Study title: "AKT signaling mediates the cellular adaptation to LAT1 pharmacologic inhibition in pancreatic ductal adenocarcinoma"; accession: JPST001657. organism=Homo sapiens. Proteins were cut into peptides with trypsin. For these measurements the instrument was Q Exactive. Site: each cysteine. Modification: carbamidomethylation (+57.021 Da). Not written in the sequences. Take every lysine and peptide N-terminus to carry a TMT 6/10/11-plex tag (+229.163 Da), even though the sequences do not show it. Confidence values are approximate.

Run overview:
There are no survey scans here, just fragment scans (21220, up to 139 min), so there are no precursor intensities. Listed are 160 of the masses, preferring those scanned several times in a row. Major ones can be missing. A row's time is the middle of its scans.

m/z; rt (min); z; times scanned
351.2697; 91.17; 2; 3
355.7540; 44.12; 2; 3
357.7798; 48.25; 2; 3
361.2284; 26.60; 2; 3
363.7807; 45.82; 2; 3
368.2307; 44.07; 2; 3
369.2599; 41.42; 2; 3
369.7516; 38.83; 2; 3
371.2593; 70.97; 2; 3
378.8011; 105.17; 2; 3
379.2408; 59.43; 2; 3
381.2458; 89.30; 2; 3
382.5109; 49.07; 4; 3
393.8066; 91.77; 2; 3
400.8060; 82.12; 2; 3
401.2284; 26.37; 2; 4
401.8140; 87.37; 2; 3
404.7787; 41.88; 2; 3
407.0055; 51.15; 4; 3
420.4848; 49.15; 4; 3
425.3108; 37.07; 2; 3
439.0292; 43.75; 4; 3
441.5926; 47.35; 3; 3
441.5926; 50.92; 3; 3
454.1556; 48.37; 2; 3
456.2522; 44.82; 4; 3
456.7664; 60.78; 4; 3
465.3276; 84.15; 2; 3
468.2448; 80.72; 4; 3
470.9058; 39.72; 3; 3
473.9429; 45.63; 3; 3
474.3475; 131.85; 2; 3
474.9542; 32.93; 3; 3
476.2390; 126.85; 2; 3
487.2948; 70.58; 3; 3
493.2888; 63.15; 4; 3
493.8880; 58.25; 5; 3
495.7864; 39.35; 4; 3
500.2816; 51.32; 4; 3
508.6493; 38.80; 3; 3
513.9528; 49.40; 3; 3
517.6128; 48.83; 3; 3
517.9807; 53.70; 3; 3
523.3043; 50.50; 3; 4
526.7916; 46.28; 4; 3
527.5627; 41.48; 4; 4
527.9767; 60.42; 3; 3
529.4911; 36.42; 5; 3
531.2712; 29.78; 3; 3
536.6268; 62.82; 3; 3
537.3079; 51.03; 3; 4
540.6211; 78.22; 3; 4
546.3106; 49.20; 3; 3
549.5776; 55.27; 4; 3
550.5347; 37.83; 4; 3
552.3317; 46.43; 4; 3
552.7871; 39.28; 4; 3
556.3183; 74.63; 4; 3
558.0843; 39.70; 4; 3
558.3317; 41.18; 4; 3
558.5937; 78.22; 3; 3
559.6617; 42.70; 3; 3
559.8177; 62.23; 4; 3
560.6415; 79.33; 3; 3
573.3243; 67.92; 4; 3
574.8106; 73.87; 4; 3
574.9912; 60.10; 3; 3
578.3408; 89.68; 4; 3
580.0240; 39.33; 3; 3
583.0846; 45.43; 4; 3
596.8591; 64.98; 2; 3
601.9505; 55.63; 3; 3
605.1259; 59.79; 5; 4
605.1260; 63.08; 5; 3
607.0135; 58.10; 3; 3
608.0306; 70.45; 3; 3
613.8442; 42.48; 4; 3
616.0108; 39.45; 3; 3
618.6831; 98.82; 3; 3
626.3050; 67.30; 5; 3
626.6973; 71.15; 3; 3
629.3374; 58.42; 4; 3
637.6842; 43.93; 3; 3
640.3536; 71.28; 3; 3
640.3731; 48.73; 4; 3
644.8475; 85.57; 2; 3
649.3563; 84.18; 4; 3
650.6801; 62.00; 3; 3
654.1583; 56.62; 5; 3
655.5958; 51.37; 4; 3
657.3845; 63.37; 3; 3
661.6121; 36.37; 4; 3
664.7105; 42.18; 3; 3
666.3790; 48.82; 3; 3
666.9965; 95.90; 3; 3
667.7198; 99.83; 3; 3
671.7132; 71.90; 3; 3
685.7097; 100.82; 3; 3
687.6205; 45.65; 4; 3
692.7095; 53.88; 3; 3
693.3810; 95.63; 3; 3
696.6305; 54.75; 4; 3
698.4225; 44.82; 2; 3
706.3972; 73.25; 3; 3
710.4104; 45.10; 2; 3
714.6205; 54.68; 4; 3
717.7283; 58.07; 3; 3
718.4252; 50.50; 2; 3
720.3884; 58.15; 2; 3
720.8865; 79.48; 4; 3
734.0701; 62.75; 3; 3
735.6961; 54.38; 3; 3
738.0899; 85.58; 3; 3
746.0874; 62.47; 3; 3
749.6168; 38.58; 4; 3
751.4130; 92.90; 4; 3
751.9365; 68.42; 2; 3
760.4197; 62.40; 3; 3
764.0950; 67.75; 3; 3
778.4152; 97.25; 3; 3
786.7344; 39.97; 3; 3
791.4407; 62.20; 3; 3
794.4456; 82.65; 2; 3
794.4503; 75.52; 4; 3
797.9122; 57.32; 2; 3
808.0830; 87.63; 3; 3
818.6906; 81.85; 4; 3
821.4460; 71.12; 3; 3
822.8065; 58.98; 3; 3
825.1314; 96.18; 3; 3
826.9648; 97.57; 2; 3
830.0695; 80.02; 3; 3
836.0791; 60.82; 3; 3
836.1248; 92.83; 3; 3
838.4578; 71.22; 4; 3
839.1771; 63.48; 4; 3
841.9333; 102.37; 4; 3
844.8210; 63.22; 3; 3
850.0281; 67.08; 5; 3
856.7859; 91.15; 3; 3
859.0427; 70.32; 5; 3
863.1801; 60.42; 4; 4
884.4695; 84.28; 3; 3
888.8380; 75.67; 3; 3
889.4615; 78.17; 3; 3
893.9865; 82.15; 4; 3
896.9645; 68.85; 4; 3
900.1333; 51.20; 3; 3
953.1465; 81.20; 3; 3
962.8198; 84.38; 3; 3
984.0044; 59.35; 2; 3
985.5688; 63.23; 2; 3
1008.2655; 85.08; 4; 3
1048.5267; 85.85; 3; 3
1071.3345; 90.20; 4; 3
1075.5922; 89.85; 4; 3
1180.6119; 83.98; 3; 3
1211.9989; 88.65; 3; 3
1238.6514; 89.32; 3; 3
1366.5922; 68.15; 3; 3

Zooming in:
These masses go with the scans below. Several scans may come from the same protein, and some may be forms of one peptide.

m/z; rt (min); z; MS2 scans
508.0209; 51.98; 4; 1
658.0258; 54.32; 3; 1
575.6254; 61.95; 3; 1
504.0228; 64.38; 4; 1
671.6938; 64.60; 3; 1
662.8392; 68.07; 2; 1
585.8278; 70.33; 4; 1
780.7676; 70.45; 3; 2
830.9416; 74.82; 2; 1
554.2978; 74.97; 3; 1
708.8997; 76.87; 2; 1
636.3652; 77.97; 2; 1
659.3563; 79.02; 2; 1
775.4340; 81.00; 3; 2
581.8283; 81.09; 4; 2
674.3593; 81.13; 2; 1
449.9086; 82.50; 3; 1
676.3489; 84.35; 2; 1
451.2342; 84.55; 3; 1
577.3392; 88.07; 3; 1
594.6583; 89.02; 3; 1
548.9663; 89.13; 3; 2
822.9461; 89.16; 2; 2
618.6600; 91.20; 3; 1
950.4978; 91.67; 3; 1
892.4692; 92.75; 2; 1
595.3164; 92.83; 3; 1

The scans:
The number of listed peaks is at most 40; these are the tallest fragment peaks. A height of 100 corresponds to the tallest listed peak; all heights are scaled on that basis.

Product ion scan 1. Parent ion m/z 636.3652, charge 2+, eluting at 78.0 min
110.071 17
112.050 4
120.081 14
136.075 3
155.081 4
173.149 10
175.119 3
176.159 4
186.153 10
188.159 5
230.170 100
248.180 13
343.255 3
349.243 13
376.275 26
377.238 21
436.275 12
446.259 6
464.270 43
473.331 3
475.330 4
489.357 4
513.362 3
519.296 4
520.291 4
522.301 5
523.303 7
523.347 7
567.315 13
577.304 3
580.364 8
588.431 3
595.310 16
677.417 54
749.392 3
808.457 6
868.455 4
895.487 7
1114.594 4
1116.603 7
Candidates, best first:
* FSMPGFK	secure
Peak assignments:
mz,ion
376.28,y1+
523.35,y2+
580.36,y3+
677.42,y4+
808.46,y5+
895.49,y6+
377.24,b1+
464.27,b2+
595.31,b3+
446.26,b2-H2O+
577.30,b3-H2O+
349.24,a1+
436.28,a2+
567.32,a3+
155.08,PG internal
120.08,imm. F
230.17,tag ion

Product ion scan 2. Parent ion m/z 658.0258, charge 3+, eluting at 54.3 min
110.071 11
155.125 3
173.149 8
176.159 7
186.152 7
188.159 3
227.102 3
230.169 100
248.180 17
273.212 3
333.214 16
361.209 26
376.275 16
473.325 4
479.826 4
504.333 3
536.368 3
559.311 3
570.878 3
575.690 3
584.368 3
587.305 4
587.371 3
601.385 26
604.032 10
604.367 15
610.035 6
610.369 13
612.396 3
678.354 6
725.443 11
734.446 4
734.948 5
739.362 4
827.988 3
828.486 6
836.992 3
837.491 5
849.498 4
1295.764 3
Candidates, best first:
* MPEM[+15.9949]S[+79.9663]IKPQK	secure
Peak assignments:
mz,ion
376.28,y1+
504.33,y2+
601.39,y3+
479.83,y4++
536.37,y5++
361.21,b1+
587.31,b3+
570.88,y6-H3PO4++
333.21,a1+
559.31,a3+
230.17,tag ion

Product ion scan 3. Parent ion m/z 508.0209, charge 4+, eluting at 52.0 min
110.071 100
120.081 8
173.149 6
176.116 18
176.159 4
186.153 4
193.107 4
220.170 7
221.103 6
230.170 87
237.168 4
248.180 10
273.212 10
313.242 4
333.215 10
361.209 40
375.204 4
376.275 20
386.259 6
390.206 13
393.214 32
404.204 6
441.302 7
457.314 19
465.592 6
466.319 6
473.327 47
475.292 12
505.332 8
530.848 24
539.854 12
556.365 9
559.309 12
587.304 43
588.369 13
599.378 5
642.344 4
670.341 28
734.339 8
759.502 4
Candidates, best first:
* MPEM[+15.9949]HFKT[+79.9663]PK	secure
Peak assignments:
mz,ion
376.28,y1+
473.33,y2+
237.17,y2++
361.21,b1+
587.30,b3+
734.34,b4+
556.37,y3-H3PO4+
457.31,y4-H3PO4++
530.85,y5-H3PO4++
599.38,y6-H3PO4++
670.34,b4-CH4SO+
333.22,a1+
559.31,a3+
505.33,FK internal
110.07,imm. H
120.08,imm. F
230.17,tag ion

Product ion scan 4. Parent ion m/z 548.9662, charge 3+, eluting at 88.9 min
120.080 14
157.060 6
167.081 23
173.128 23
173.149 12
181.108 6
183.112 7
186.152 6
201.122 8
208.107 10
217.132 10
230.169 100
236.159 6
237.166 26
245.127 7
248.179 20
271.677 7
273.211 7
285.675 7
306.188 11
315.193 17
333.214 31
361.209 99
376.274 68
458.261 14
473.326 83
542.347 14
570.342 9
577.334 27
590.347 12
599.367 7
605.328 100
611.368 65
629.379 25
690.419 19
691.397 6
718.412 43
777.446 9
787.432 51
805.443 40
Candidates, best first:
* MPFLSISS[+79.9663]PK	secure
Peak assignments:
mz,ion
376.27,y1+
473.33,y2+
237.17,y2++
361.21,b1+
458.26,b2+
605.33,b3+
718.41,b4+
805.44,b5+
542.35,y3-H3PO4+
271.68,y3-H3PO4++
629.38,y4-H3PO4+
315.19,y4-H3PO4++
787.43,b5-H2O+
333.21,a1+
577.33,a3+
690.42,a4+
777.45,a5+
173.13,LS-CO internal
183.11,LS-H2O internal
201.12,LS internal
217.13,PF-CO internal
245.13,PF internal
120.08,imm. F
230.17,tag ion

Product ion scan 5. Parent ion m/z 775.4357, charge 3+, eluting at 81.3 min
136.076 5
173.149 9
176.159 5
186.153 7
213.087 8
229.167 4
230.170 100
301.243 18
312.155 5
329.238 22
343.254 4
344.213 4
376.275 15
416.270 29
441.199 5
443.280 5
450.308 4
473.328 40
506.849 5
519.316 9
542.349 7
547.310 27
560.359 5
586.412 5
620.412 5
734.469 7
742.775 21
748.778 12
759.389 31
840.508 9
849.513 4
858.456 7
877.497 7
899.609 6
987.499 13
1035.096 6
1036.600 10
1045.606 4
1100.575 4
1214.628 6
Candidates, best first:
* VSMPDVELNLKS[+79.9663]PK	secure
Peak assignments:
mz,ion
376.28,y1+
473.33,y2+
329.24,b1+
416.27,b2+
547.31,b3+
759.39,b5+
858.46,b6+
987.50,b7+
1100.58,b8+
1214.63,b9+
542.35,y3-H3PO4+
312.16,y3-NH3++
899.61,y4-H3PO4+
450.31,y4-H3PO4++
506.85,y5-H3PO4++
620.41,y7-H3PO4++
734.47,y9-H3PO4++
840.51,y11-H3PO4++
877.50,b12-H3PO4++
301.24,a1+
519.32,a3+
742.78,precursor-H3PO4+++
213.09,PD internal
441.20,PDVE internal
230.17,tag ion

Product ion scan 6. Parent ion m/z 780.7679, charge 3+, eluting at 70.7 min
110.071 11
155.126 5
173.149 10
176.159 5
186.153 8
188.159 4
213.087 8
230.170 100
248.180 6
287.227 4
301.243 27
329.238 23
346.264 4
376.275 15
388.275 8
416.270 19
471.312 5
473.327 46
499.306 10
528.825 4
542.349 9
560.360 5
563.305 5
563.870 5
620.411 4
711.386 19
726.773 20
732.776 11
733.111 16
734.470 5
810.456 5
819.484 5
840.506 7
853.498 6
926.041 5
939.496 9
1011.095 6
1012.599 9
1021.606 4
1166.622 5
Against scan 5, this peptide measures about 16.00 Da heavier. The peaks in common include that scan's b1+, b2+, y1+ and y2+. Shifted by that mass: scan 5's b3+ to 563.31.
Candidates, best first:
* VSM[+15.9949]PDVELNLKS[+79.9663]PK	secure
Peak assignments:
mz,ion
376.28,y1+
473.33,y2+
329.24,b1+
416.27,b2+
563.31,b3+
542.35,y3-H3PO4+
563.87,y6-H3PO4++
620.41,y7-H3PO4++
734.47,y9-H3PO4++
840.51,y11-H3PO4++
499.31,b3-CH4SO+
711.39,b5-CH4SO+
810.46,b6-CH4SO+
939.50,b7-CH4SO+
1166.62,b9-CH4SO+
301.24,a1+
388.28,a2+
230.17,tag ion

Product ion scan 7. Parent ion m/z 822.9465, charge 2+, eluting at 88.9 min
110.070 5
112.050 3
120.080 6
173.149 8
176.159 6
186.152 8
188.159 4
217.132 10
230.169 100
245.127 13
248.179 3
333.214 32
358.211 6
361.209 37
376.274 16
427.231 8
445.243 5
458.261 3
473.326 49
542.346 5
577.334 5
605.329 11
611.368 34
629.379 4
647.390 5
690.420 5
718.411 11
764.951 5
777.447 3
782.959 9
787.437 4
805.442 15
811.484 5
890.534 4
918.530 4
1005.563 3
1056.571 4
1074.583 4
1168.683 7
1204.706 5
Same neutral mass as scan 4, in a different charge state and at about the same time. Shared peaks include that scan's b1+, b2+, b3+, b4+, b5+, y1+ and y2+.
Candidates, best first:
* MPFLSISS[+79.9663]PK	secure
Peak assignments:
mz,ion
376.27,y1+
473.33,y2+
361.21,b1+
458.26,b2+
605.33,b3+
718.41,b4+
805.44,b5+
918.53,b6+
1005.56,b7+
542.35,y3-H3PO4+
629.38,y4-H3PO4+
787.44,b5-H2O+
1074.58,b8-H3PO4+
333.21,a1+
577.33,a3+
690.42,a4+
777.45,a5+
890.53,a6+
217.13,PF-CO internal
245.13,PF internal
358.21,PFL internal
445.24,PFLS internal
120.08,imm. F
230.17,tag ion

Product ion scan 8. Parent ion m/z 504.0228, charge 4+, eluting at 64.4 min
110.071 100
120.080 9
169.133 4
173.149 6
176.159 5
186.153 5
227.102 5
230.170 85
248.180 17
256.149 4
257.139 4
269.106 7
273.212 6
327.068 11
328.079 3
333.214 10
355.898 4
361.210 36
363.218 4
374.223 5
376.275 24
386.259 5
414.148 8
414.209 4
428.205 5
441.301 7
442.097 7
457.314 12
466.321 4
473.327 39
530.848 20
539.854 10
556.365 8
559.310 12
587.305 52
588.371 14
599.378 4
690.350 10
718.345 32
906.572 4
Against scan 3, this peptide measures about 15.99 Da lighter. Recurring here: that scan's b1+, b3+, y1+ and y2+. Shifted by that mass: that scan's b4+ to 718.35.
Candidates, best first:
* MPEMHFKT[+79.9663]PK	secure
Peak assignments:
mz,ion
376.28,y1+
473.33,y2+
361.21,b1+
587.31,b3+
718.35,b4+
428.21,b5++
556.37,y3-H3PO4+
457.31,y4-H3PO4++
530.85,y5-H3PO4++
599.38,y6-H3PO4++
333.21,a1+
559.31,a3+
690.35,a4+
227.10,PE internal
269.11,MH internal
110.07,imm. H
120.08,imm. F
230.17,tag ion

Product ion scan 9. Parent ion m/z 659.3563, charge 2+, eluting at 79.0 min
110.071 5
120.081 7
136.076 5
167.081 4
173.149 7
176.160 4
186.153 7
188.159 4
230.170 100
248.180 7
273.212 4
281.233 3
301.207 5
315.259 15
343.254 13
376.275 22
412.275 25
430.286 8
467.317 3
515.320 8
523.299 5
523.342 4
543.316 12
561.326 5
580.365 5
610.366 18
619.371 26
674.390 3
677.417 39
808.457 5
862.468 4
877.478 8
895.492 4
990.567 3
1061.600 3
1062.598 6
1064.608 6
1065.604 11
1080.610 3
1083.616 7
Candidates, best first:
* IS[+79.9663]MPGFK	secure
Peak assignments:
mz,ion
376.28,y1+
523.34,y2+
580.37,y3+
677.42,y4+
808.46,y5+
343.25,b1+
877.48,y6-H3PO4+
412.28,b2-H3PO4+
543.32,b3-H3PO4+
315.26,a1+
610.37,precursor-H3PO4++
120.08,imm. F
230.17,tag ion

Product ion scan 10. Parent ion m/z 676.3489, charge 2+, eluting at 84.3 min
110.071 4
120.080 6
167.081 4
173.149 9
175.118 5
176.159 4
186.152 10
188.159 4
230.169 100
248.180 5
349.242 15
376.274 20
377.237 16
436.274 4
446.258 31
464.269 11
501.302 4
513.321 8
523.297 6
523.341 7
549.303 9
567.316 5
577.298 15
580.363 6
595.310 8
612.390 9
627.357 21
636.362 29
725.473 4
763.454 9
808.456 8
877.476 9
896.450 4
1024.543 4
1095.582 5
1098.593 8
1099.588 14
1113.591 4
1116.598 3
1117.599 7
Relative to scan 1, the neutral mass is about 79.97 Da heavier. The peaks in common include that scan's b1+, y1+, y2+, y3+ and y5+.
Candidates, best first:
* FS[+79.9663]MPGFK	secure
Peak assignments:
mz,ion
376.27,y1+
523.34,y2+
580.36,y3+
808.46,y5+
377.24,b1+
877.48,y6-H3PO4+
446.26,b2-H3PO4+
577.30,b3-H3PO4+
349.24,a1+
627.36,precursor-H3PO4++
120.08,imm. F
230.17,tag ion

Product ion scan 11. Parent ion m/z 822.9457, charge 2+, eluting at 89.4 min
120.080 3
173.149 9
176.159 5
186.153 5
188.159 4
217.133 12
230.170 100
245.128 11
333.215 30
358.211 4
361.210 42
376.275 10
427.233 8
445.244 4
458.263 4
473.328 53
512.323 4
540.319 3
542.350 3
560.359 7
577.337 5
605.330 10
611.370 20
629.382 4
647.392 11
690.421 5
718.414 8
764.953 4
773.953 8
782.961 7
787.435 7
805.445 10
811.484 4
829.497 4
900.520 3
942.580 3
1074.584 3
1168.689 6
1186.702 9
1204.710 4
Same neutral mass as scan 4, in a different charge state. A modification may sit on another residue here, which would move the fragments between the two sites. Recurring here: scan 4's b1+, b2+, b3+, b4+, y1+ and y2+.
Candidates, best first:
* MPFLS[+79.9663]ISSPK	favoured
* MPFLSIS[+79.9663]SPK	outside chance
The site of the modification is ambiguous.
Peak assignments for the first candidate:
mz,ion
376.28,y1+
473.33,y2+
560.36,y3+
647.39,y4+
361.21,b1+
458.26,b2+
605.33,b3+
718.41,b4+
542.35,y3-H2O+
629.38,y4-H2O+
829.50,y6-H3PO4+
942.58,y7-H3PO4+
1186.70,y9-H3PO4+
787.44,b5-H3PO4+
900.52,b6-H3PO4+
1074.58,b8-H3PO4+
333.22,a1+
577.34,a3+
690.42,a4+
773.95,precursor-H3PO4++
217.13,PF-CO internal
245.13,PF internal
358.21,PFL internal
120.08,imm. F
230.17,tag ion

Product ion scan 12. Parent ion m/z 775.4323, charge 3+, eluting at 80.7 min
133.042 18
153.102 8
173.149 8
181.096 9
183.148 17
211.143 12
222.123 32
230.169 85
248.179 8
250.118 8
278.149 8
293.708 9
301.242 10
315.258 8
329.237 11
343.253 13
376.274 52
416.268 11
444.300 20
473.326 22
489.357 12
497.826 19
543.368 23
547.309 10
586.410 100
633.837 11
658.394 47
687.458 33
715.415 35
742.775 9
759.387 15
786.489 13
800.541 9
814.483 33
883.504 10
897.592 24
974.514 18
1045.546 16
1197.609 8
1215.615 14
Same precursor as scan 5. Shared peaks include scan 5's b1+, b2+, b3+, b5+, y1+ and y2+.
Candidates, best first:
* VSMPDVELNLKS[+79.9663]PK	probable
Peak assignments:
mz,ion
376.27,y1+
473.33,y2+
329.24,b1+
416.27,b2+
547.31,b3+
759.39,b5+
301.24,a1+
742.78,precursor-H3PO4+++
230.17,tag ion

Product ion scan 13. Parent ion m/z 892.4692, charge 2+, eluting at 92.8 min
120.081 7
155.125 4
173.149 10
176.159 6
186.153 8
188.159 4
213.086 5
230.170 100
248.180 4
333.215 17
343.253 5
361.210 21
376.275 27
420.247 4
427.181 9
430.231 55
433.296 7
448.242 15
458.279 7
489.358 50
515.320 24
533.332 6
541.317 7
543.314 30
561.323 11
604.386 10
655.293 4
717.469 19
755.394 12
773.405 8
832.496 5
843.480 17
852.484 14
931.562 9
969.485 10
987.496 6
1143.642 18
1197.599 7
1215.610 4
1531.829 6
Candidates, best first:
* MS[+79.9663]LPDVDLDLK	secure
Peak assignments:
mz,ion
376.28,y1+
489.36,y2+
604.39,y3+
717.47,y4+
832.50,y5+
931.56,y6+
1143.64,y8+
361.21,b1+
430.23,b2-H3PO4+
543.31,b3-H3PO4+
755.39,b5-H3PO4+
969.49,b7-H3PO4+
1197.60,b9-H3PO4+
333.22,a1+
843.48,precursor-H3PO4++
213.09,PD internal
427.18,PDVD internal
655.29,PDVDLD internal
230.17,tag ion

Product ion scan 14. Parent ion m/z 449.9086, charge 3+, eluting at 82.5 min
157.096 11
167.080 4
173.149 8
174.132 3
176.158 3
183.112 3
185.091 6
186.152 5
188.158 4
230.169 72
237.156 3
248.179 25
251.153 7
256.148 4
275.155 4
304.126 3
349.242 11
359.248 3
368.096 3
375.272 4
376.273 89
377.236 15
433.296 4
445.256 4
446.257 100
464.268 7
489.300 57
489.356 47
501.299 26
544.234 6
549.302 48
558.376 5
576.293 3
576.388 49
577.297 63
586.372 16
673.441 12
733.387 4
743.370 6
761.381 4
Candidates, best first:
* FS[+79.9663]MPSLK	secure
Peak assignments:
mz,ion
376.27,y1+
489.36,y2+
576.39,y3+
673.44,y4+
377.24,b1+
544.23,b2+
359.25,y1-NH3+
558.38,y3-H2O+
446.26,b2-H3PO4+
577.30,b3-H3PO4+
761.38,b5-H3PO4+
349.24,a1+
157.10,PS-CO internal
167.08,PS-H2O internal
185.09,PS internal
230.17,tag ion

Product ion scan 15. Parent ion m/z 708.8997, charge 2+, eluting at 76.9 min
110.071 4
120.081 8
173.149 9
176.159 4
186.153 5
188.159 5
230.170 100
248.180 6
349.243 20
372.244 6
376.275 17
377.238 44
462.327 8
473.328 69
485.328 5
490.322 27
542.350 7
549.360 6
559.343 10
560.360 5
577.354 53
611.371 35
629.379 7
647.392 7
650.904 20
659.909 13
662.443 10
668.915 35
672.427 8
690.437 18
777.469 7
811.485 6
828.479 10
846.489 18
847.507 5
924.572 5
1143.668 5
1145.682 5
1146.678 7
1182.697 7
Against scan 4, this peptide measures about 228.09 Da lighter. Recurring here: that scan's y1+ and y2+. Moved by the same mass: scan 4's b3+ to 377.24 (b1+ here), b4+ to 490.32 (b2+ here), b5+ to 577.35 (b3+ here).
Candidates, best first:
* FLSISS[+79.9663]PK	probable
* FLSIS[+79.9663]SPK	outside chance
The site of the modification is ambiguous.
Peak assignments for the first candidate:
mz,ion
376.28,y1+
473.33,y2+
377.24,b1+
490.32,b2+
577.35,b3+
690.44,b4+
777.47,b5+
542.35,y3-H3PO4+
629.38,y4-H3PO4+
559.34,b3-H2O+
672.43,b4-H2O+
846.49,b6-H3PO4+
349.24,a1+
462.33,a2+
549.36,a3+
662.44,a4+
659.91,precursor-H3PO4++
120.08,imm. F
230.17,tag ion

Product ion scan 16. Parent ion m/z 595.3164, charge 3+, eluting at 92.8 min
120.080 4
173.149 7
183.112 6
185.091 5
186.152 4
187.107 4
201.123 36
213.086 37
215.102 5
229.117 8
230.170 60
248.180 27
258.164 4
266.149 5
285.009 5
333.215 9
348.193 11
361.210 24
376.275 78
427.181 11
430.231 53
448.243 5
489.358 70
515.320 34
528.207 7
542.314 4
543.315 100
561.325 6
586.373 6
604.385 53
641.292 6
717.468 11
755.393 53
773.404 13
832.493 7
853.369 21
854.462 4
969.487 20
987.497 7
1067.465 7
Same neutral mass as scan 13, in a different charge state and at about the same time. Recurring here: that scan's b1+, y1+, y2+, y3+, y4+ and y5+.
Candidates, best first:
* MS[+79.9663]LPDVDLDLK	secure
Peak assignments:
mz,ion
376.28,y1+
489.36,y2+
604.39,y3+
717.47,y4+
832.49,y5+
361.21,b1+
528.21,b2+
641.29,b3+
853.37,b5+
1067.47,b7+
586.37,y3-H2O+
430.23,b2-H3PO4+
543.32,b3-H3PO4+
755.39,b5-H3PO4+
854.46,b6-H3PO4+
969.49,b7-H3PO4+
333.22,a1+
185.09,PD-CO internal
187.11,DV-CO internal
201.12,DL-CO internal
213.09,PD internal
215.10,DV internal
229.12,DL internal
427.18,PDVD internal
230.17,tag ion

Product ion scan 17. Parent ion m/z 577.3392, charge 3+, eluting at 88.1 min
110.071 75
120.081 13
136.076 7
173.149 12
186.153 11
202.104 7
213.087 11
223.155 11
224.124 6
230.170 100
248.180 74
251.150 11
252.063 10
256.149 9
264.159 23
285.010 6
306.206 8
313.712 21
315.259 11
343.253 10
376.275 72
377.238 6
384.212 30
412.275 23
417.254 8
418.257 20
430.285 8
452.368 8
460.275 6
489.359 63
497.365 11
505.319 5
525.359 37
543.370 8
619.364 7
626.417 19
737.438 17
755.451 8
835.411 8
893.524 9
Candidates, best first:
* IS[+79.9663]IPDVGLHLK	secure
Peak assignments:
mz,ion
376.28,y1+
489.36,y2+
626.42,y3+
313.71,y3++
343.25,b1+
835.41,b5+
412.28,b2-H3PO4+
525.36,b3-H3PO4+
737.44,b5-H3PO4+
893.52,b7-H3PO4+
315.26,a1+
213.09,PD internal
223.16,LH-CO internal
251.15,LH internal
110.07,imm. H
230.17,tag ion

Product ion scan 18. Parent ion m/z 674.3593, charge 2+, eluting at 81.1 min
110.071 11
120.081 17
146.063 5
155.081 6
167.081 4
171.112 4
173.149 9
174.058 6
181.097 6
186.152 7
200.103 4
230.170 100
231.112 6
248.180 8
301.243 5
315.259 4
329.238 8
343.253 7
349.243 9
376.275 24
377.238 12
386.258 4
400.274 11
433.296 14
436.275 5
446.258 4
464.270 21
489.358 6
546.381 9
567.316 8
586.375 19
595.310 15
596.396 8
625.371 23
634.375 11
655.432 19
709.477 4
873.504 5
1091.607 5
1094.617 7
Same neutral mass as scan 14, in a different charge state. A modification may sit on another residue here, which would move the fragments between the two sites. The peaks in common include that scan's b1+, y1+ and y2+.
Candidates, best first:
* FSMPS[+79.9663]LK	secure
Peak assignments:
mz,ion
376.28,y1+
489.36,y2+
377.24,b1+
464.27,b2+
595.31,b3+
655.43,y4-H3PO4+
873.50,y6-H3PO4+
446.26,b2-H2O+
349.24,a1+
436.28,a2+
567.32,a3+
625.37,precursor-H3PO4++
120.08,imm. F
230.17,tag ion

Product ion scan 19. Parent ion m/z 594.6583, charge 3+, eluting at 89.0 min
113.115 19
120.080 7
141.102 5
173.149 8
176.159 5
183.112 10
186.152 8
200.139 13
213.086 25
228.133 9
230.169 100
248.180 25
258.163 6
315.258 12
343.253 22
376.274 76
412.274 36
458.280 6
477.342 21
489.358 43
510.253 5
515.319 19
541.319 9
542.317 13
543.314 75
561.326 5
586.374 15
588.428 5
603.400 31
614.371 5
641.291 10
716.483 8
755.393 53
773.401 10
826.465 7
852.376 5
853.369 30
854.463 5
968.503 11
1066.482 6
Candidates, best first:
* IS[+79.9663]MPDVNLNLK	secure
Peak assignments:
mz,ion
376.27,y1+
489.36,y2+
603.40,y3+
716.48,y4+
343.25,b1+
510.25,b2+
641.29,b3+
853.37,b5+
1066.48,b7+
586.37,y3-NH3+
412.27,b2-H3PO4+
543.31,b3-H3PO4+
755.39,b5-H3PO4+
854.46,b6-H3PO4+
968.50,b7-H3PO4+
315.26,a1+
200.14,NL-CO internal
213.09,PD internal
228.13,NL internal
230.17,tag ion

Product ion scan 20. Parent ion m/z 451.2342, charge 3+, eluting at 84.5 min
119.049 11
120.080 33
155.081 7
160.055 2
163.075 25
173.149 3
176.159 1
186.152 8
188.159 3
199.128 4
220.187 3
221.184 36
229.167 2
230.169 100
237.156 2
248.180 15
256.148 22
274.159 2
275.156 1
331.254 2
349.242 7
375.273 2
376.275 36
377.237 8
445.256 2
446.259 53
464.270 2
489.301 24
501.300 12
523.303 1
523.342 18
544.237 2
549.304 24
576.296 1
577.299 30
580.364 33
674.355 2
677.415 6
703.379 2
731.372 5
Same neutral mass as scan 10, in a different charge state and at about the same time. Shared peaks include that scan's b1+, y1+, y2+ and y3+.
Candidates, best first:
* FS[+79.9663]MPGFK	secure
Peak assignments:
mz,ion
376.28,y1+
523.34,y2+
580.36,y3+
677.42,y4+
377.24,b1+
544.24,b2+
446.26,b2-H3PO4+
577.30,b3-H3PO4+
674.36,b4-H3PO4+
731.37,b5-H3PO4+
349.24,a1+
155.08,PG internal
120.08,imm. F
230.17,tag ion

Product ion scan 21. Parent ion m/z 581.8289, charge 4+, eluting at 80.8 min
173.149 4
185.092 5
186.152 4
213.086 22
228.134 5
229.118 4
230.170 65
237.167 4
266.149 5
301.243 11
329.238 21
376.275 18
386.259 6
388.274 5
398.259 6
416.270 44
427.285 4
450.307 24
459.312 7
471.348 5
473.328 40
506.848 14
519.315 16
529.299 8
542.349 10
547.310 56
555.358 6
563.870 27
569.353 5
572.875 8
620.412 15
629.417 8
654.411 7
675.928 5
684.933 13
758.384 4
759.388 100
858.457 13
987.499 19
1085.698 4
Same neutral mass as scan 5, at another charge and at about the same time. The peaks in common include scan 5's b1+, b2+, b3+, b5+, b6+, b7+, y1+ and y2+.
Candidates, best first:
* VSMPDVELNLKS[+79.9663]PK	secure
Peak assignments:
mz,ion
376.28,y1+
473.33,y2+
237.17,y2++
329.24,b1+
416.27,b2+
547.31,b3+
759.39,b5+
858.46,b6+
987.50,b7+
542.35,y3-H3PO4+
450.31,y4-H3PO4++
506.85,y5-H3PO4++
563.87,y6-H3PO4++
620.41,y7-H3PO4++
684.93,y8-H3PO4++
398.26,b2-H2O+
529.30,b3-H2O+
301.24,a1+
388.27,a2+
519.32,a3+
185.09,PD-CO internal
213.09,PD internal
228.13,LN internal
229.12,VE internal
471.35,LK internal
230.17,tag ion

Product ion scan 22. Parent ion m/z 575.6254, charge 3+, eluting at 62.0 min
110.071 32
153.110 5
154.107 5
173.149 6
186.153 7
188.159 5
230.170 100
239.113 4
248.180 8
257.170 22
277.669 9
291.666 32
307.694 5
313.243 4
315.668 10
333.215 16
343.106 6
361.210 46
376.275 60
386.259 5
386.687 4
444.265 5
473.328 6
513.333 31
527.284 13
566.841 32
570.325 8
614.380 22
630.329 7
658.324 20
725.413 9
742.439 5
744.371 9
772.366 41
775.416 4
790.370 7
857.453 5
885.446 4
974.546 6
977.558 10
Candidates, best first:
* MPS[+79.9663]MNIQTHK	secure
Peak assignments:
mz,ion
376.28,y1+
513.33,y2+
257.17,y2++
614.38,y3+
307.69,y3++
742.44,y4+
361.21,b1+
725.41,y4-NH3+
527.28,b3-H3PO4+
658.32,b4-H3PO4+
772.37,b5-H3PO4+
885.45,b6-H3PO4+
333.22,a1+
239.11,TH internal
110.07,imm. H
230.17,tag ion

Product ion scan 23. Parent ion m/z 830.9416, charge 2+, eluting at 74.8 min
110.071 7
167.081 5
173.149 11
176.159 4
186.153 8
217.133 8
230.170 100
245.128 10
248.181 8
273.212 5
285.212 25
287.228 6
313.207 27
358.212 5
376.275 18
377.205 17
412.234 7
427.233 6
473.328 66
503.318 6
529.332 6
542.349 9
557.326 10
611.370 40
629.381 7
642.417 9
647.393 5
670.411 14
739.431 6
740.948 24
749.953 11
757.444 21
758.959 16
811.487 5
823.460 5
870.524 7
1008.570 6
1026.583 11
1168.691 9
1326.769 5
Compared with scan 7, the neutral mass is about 15.99 Da heavier. Shared peaks include scan 7's y1+ and y2+. Shifted by that mass: that scan's b1+ to 377.21.
Candidates, best first:
* M[+15.9949]PFLSISS[+79.9663]PK	favoured
* M[+15.9949]PFLS[+79.9663]ISSPK	outside chance
The site of the modification is ambiguous.
Peak assignments for the first candidate:
mz,ion
376.28,y1+
473.33,y2+
377.21,b1+
542.35,y3-H3PO4+
629.38,y4-H3PO4+
557.33,b3-CH4SO+
670.41,b4-CH4SO+
757.44,b5-CH4SO+
870.52,b6-CH4SO+
358.21,PFL internal
230.17,tag ion

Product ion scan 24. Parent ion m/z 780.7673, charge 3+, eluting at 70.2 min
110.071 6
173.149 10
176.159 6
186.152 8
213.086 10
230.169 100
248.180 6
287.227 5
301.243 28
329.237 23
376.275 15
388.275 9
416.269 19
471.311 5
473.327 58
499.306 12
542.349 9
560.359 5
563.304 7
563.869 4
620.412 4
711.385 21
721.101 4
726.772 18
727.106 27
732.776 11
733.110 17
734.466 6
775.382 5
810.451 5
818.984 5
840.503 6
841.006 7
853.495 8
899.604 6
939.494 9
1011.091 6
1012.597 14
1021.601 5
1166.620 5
The same precursor as scan 6. The peaks in common include scan 6's b1+, b2+, b3+, y1+ and y2+.
Candidates, best first:
* VSM[+15.9949]PDVELNLKS[+79.9663]PK	secure
Peak assignments:
mz,ion
376.28,y1+
473.33,y2+
329.24,b1+
416.27,b2+
563.30,b3+
775.38,b5+
542.35,y3-H3PO4+
899.60,y4-H3PO4+
563.87,y6-H3PO4++
620.41,y7-H3PO4++
734.47,y9-H3PO4++
840.50,y11-H3PO4++
499.31,b3-CH4SO+
711.39,b5-CH4SO+
810.45,b6-CH4SO+
939.49,b7-CH4SO+
1166.62,b9-CH4SO+
301.24,a1+
388.28,a2+
230.17,tag ion
841.01,y11-H3PO4++ isotope

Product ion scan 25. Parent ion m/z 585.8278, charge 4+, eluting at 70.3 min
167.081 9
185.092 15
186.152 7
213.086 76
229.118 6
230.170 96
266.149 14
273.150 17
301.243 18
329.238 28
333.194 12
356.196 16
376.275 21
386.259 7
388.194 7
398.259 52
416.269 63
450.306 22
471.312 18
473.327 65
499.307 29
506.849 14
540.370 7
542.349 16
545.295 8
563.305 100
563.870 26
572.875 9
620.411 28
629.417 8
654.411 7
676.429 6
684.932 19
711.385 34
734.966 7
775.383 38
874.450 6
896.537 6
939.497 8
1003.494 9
Same neutral mass as scan 6, at another charge and at about the same time. Recurring here: scan 6's b1+, b2+, b3+, y1+ and y2+.
Candidates, best first:
* VSM[+15.9949]PDVELNLKS[+79.9663]PK	secure
Peak assignments:
mz,ion
376.28,y1+
473.33,y2+
329.24,b1+
416.27,b2+
563.31,b3+
775.38,b5+
874.45,b6+
1003.49,b7+
542.35,y3-H3PO4+
450.31,y4-H3PO4++
506.85,y5-H3PO4++
563.87,y6-H3PO4++
620.41,y7-H3PO4++
684.93,y8-H3PO4++
398.26,b2-H2O+
499.31,b3-CH4SO+
545.30,b3-H2O+
711.39,b5-CH4SO+
939.50,b7-CH4SO+
301.24,a1+
185.09,PD-CO internal
213.09,PD internal
229.12,VE internal
230.17,tag ion

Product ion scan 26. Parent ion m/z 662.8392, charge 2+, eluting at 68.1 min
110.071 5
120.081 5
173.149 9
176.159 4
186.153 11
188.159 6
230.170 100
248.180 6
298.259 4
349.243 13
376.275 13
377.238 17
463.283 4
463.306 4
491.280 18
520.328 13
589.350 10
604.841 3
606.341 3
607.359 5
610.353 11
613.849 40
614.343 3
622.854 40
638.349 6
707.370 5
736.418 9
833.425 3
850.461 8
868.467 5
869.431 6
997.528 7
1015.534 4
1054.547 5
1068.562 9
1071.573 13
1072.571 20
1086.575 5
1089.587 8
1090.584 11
Candidates, best first:
* FNFS[+79.9663]GSK	secure
Peak assignments:
mz,ion
376.28,y1+
463.31,y2+
520.33,y3+
377.24,b1+
491.28,b2+
638.35,b3+
589.35,y4-H3PO4+
736.42,y5-H3PO4+
850.46,y6-H3PO4+
707.37,b4-H3PO4+
349.24,a1+
463.28,a2+
610.35,a3+
613.85,precursor-H3PO4++
120.08,imm. F
230.17,tag ion

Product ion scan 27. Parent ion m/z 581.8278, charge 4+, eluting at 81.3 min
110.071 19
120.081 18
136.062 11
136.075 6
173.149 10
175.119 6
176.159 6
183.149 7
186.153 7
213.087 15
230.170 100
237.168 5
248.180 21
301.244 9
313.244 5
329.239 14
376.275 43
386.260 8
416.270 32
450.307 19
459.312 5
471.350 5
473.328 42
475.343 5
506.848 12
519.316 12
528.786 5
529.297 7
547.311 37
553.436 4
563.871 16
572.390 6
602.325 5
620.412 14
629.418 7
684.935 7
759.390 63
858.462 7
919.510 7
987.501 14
Same neutral mass as scan 5, in a different charge state and at about the same time. Shared peaks include scan 5's b1+, b2+, b3+, b5+, b6+, b7+, y1+ and y2+.
Candidates, best first:
* VSMPDVELNLKS[+79.9663]PK	secure
Peak assignments:
mz,ion
376.28,y1+
473.33,y2+
237.17,y2++
329.24,b1+
416.27,b2+
547.31,b3+
759.39,b5+
858.46,b6+
987.50,b7+
450.31,y4-H3PO4++
506.85,y5-H3PO4++
563.87,y6-H3PO4++
620.41,y7-H3PO4++
684.94,y8-H3PO4++
529.30,b3-H2O+
301.24,a1+
519.32,a3+
213.09,PD internal
471.35,LK internal
230.17,tag ion

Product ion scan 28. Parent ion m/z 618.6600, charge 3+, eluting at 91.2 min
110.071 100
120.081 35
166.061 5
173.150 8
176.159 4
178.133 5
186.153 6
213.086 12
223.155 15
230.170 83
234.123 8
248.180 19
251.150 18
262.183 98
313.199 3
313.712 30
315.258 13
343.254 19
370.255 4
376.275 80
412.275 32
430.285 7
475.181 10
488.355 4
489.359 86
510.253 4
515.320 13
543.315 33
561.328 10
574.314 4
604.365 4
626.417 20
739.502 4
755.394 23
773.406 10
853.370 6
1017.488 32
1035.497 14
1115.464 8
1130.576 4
Candidates, best first:
* IS[+79.9663]MPDFDLHLK	secure
Peak assignments:
mz,ion
376.28,y1+
489.36,y2+
626.42,y3+
313.71,y3++
739.50,y4+
370.26,y4++
343.25,b1+
510.25,b2+
853.37,b5+
1115.46,b7+
412.28,b2-H3PO4+
543.32,b3-H3PO4+
755.39,b5-H3PO4+
1017.49,b7-H3PO4+
1130.58,b8-H3PO4+
315.26,a1+
213.09,PD internal
223.16,LH-CO internal
251.15,LH internal
475.18,PDFD internal
110.07,imm. H
120.08,imm. F
230.17,tag ion

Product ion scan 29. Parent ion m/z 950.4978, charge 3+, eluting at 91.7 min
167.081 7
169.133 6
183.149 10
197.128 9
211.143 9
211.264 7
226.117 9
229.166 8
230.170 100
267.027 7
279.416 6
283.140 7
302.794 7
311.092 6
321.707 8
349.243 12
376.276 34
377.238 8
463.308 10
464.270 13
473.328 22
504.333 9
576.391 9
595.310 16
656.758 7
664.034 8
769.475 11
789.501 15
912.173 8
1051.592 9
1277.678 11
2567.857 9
Against scan 18, the neutral mass is about 1501.77 Da heavier. Shared peaks include scan 18's b1+, b2+, b3+ and y1+.
Candidates, best first:
* FSMPS[+79.9663]LKGEGPEFDVNLSK	secure
Peak assignments:
mz,ion
376.28,y1+
463.31,y2+
576.39,y3+
789.50,y5+
1051.59,y7+
377.24,b1+
464.27,b2+
595.31,b3+
349.24,a1+
230.17,tag ion

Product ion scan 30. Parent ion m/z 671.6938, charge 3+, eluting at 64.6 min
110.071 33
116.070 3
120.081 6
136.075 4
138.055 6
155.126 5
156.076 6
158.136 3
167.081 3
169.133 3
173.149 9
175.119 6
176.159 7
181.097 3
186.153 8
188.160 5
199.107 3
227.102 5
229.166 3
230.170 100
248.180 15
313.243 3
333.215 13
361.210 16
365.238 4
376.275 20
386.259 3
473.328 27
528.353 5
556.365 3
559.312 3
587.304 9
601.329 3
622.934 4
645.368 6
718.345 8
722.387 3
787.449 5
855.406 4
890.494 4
Same neutral mass as scan 8, at another charge and at about the same time. Shared peaks include that scan's b1+, b3+, b4+, y1+ and y2+.
Candidates, best first:
* MPEMHFKT[+79.9663]PK	secure
Peak assignments:
mz,ion
376.28,y1+
473.33,y2+
361.21,b1+
587.30,b3+
718.35,b4+
855.41,b5+
556.37,y3-H3PO4+
333.22,a1+
559.31,a3+
110.07,imm. H
120.08,imm. F
230.17,tag ion

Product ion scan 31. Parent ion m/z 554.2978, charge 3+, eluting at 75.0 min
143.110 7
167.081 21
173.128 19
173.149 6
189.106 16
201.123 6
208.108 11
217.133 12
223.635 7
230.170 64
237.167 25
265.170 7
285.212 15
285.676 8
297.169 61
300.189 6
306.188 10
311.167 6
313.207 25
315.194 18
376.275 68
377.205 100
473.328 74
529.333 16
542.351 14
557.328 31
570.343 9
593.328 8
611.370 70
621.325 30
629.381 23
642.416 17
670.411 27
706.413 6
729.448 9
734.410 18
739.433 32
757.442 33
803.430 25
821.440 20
Compared with scan 7, the neutral mass is about 15.99 Da heavier. The peaks in common include scan 7's y1+ and y2+. Moved by the same mass: scan 7's b1+ to 377.21, b3+ to 621.33, b4+ to 734.41, b5+ to 821.44.
Candidates, best first:
* M[+15.9949]PFLSISS[+79.9663]PK	probable
Peak assignments:
mz,ion
376.28,y1+
473.33,y2+
237.17,y2++
377.21,b1+
621.33,b3+
734.41,b4+
821.44,b5+
542.35,y3-H3PO4+
629.38,y4-H3PO4+
315.19,y4-H3PO4++
557.33,b3-CH4SO+
670.41,b4-CH4SO+
757.44,b5-CH4SO+
803.43,b5-H2O+
593.33,a3+
706.41,a4+
173.13,LS-CO internal
201.12,LS internal
230.17,tag ion

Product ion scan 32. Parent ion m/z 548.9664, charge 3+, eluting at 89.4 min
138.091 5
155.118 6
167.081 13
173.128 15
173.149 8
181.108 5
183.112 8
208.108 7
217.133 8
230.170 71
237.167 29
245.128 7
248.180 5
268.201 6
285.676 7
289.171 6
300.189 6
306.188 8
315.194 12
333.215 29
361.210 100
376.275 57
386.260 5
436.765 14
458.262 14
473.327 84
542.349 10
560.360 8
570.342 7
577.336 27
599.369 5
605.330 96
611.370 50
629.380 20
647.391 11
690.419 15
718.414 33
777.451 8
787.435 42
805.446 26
Same precursor as scan 4. A modification may sit on another residue here, which would move the fragments between the two sites. Recurring here: that scan's b1+, b2+, b3+, b4+, b5+, y1+, y2+ and y2++.
Candidates, best first:
* MPFLSIS[+79.9663]SPK	uncertain
* MPFLSISS[+79.9663]PK	outside chance
The site of the modification is ambiguous.
Peak assignments for the first candidate:
mz,ion
376.28,y1+
473.33,y2+
237.17,y2++
560.36,y3+
361.21,b1+
458.26,b2+
605.33,b3+
718.41,b4+
805.45,b5+
542.35,y3-H2O+
629.38,y4-H3PO4+
315.19,y4-H3PO4++
787.44,b5-H2O+
333.22,a1+
577.34,a3+
690.42,a4+
777.45,a5+
217.13,PF-CO internal
245.13,PF internal
230.17,tag ion

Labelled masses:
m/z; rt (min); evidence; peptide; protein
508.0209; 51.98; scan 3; MPEM[+15.9949]HFKT[+79.9663]PK; AHNAK
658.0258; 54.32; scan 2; MPEM[+15.9949]S[+79.9663]IKPQK; AHNAK
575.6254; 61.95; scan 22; MPS[+79.9663]MNIQTHK; AHNAK
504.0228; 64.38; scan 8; MPEMHFKT[+79.9663]PK; AHNAK
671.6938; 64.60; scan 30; MPEMHFKT[+79.9663]PK; AHNAK
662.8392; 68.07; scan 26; FNFS[+79.9663]GSK; AHNAK
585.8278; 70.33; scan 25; VSM[+15.9949]PDVELNLKS[+79.9663]PK; AHNAK
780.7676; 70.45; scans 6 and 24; VSM[+15.9949]PDVELNLKS[+79.9663]PK; AHNAK
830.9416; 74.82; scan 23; M[+15.9949]PFLSISS[+79.9663]PK (site uncertain); AHNAK
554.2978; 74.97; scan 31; M[+15.9949]PFLSISS[+79.9663]PK; AHNAK
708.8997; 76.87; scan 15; FLSISS[+79.9663]PK (site uncertain); AHNAK
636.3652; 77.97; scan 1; FSMPGFK; AHNAK
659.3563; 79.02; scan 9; IS[+79.9663]MPGFK; AHNAK
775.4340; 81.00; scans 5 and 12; VSMPDVELNLKS[+79.9663]PK; AHNAK
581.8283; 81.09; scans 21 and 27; VSMPDVELNLKS[+79.9663]PK; AHNAK
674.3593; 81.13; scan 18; FSMPS[+79.9663]LK; AHNAK
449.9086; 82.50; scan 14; FS[+79.9663]MPSLK; AHNAK
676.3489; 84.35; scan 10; FS[+79.9663]MPGFK; AHNAK
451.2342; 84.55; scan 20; FS[+79.9663]MPGFK; AHNAK
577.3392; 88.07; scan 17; IS[+79.9663]IPDVGLHLK; AHNAK
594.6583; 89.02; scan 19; IS[+79.9663]MPDVNLNLK; AHNAK
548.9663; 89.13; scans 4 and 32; MPFLSISS[+79.9663]PK; AHNAK
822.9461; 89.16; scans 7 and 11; MPFLSISS[+79.9663]PK; AHNAK
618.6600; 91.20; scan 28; IS[+79.9663]MPDFDLHLK; AHNAK
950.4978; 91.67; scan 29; FSMPS[+79.9663]LKGEGPEFDVNLSK; AHNAK
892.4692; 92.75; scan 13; MS[+79.9663]LPDVDLDLK; AHNAK
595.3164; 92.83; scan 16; MS[+79.9663]LPDVDLDLK; AHNAK

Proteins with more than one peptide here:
- Scans 1, 2, 3, 4, 5, 6, 7, 8, 9, 10, 11, 12, 13, 14, 15, 16, 17, 18, 19, 20, 21, 22, 23, 24, 25, 26, 27, 28, 29, 30, 31 and 32: 15 peptides of Neuroblast differentiation-associated protein AHNAK (AHNAK, Q09666). These scans cover residues 885-891, 1006-1024, 1067-1077, 1185-1194, 1441-1461, 1569-1578, 2184-2194, 2579-2589, 2774-2780, 3357-3363 and 3405-3428 of its 5890 residues.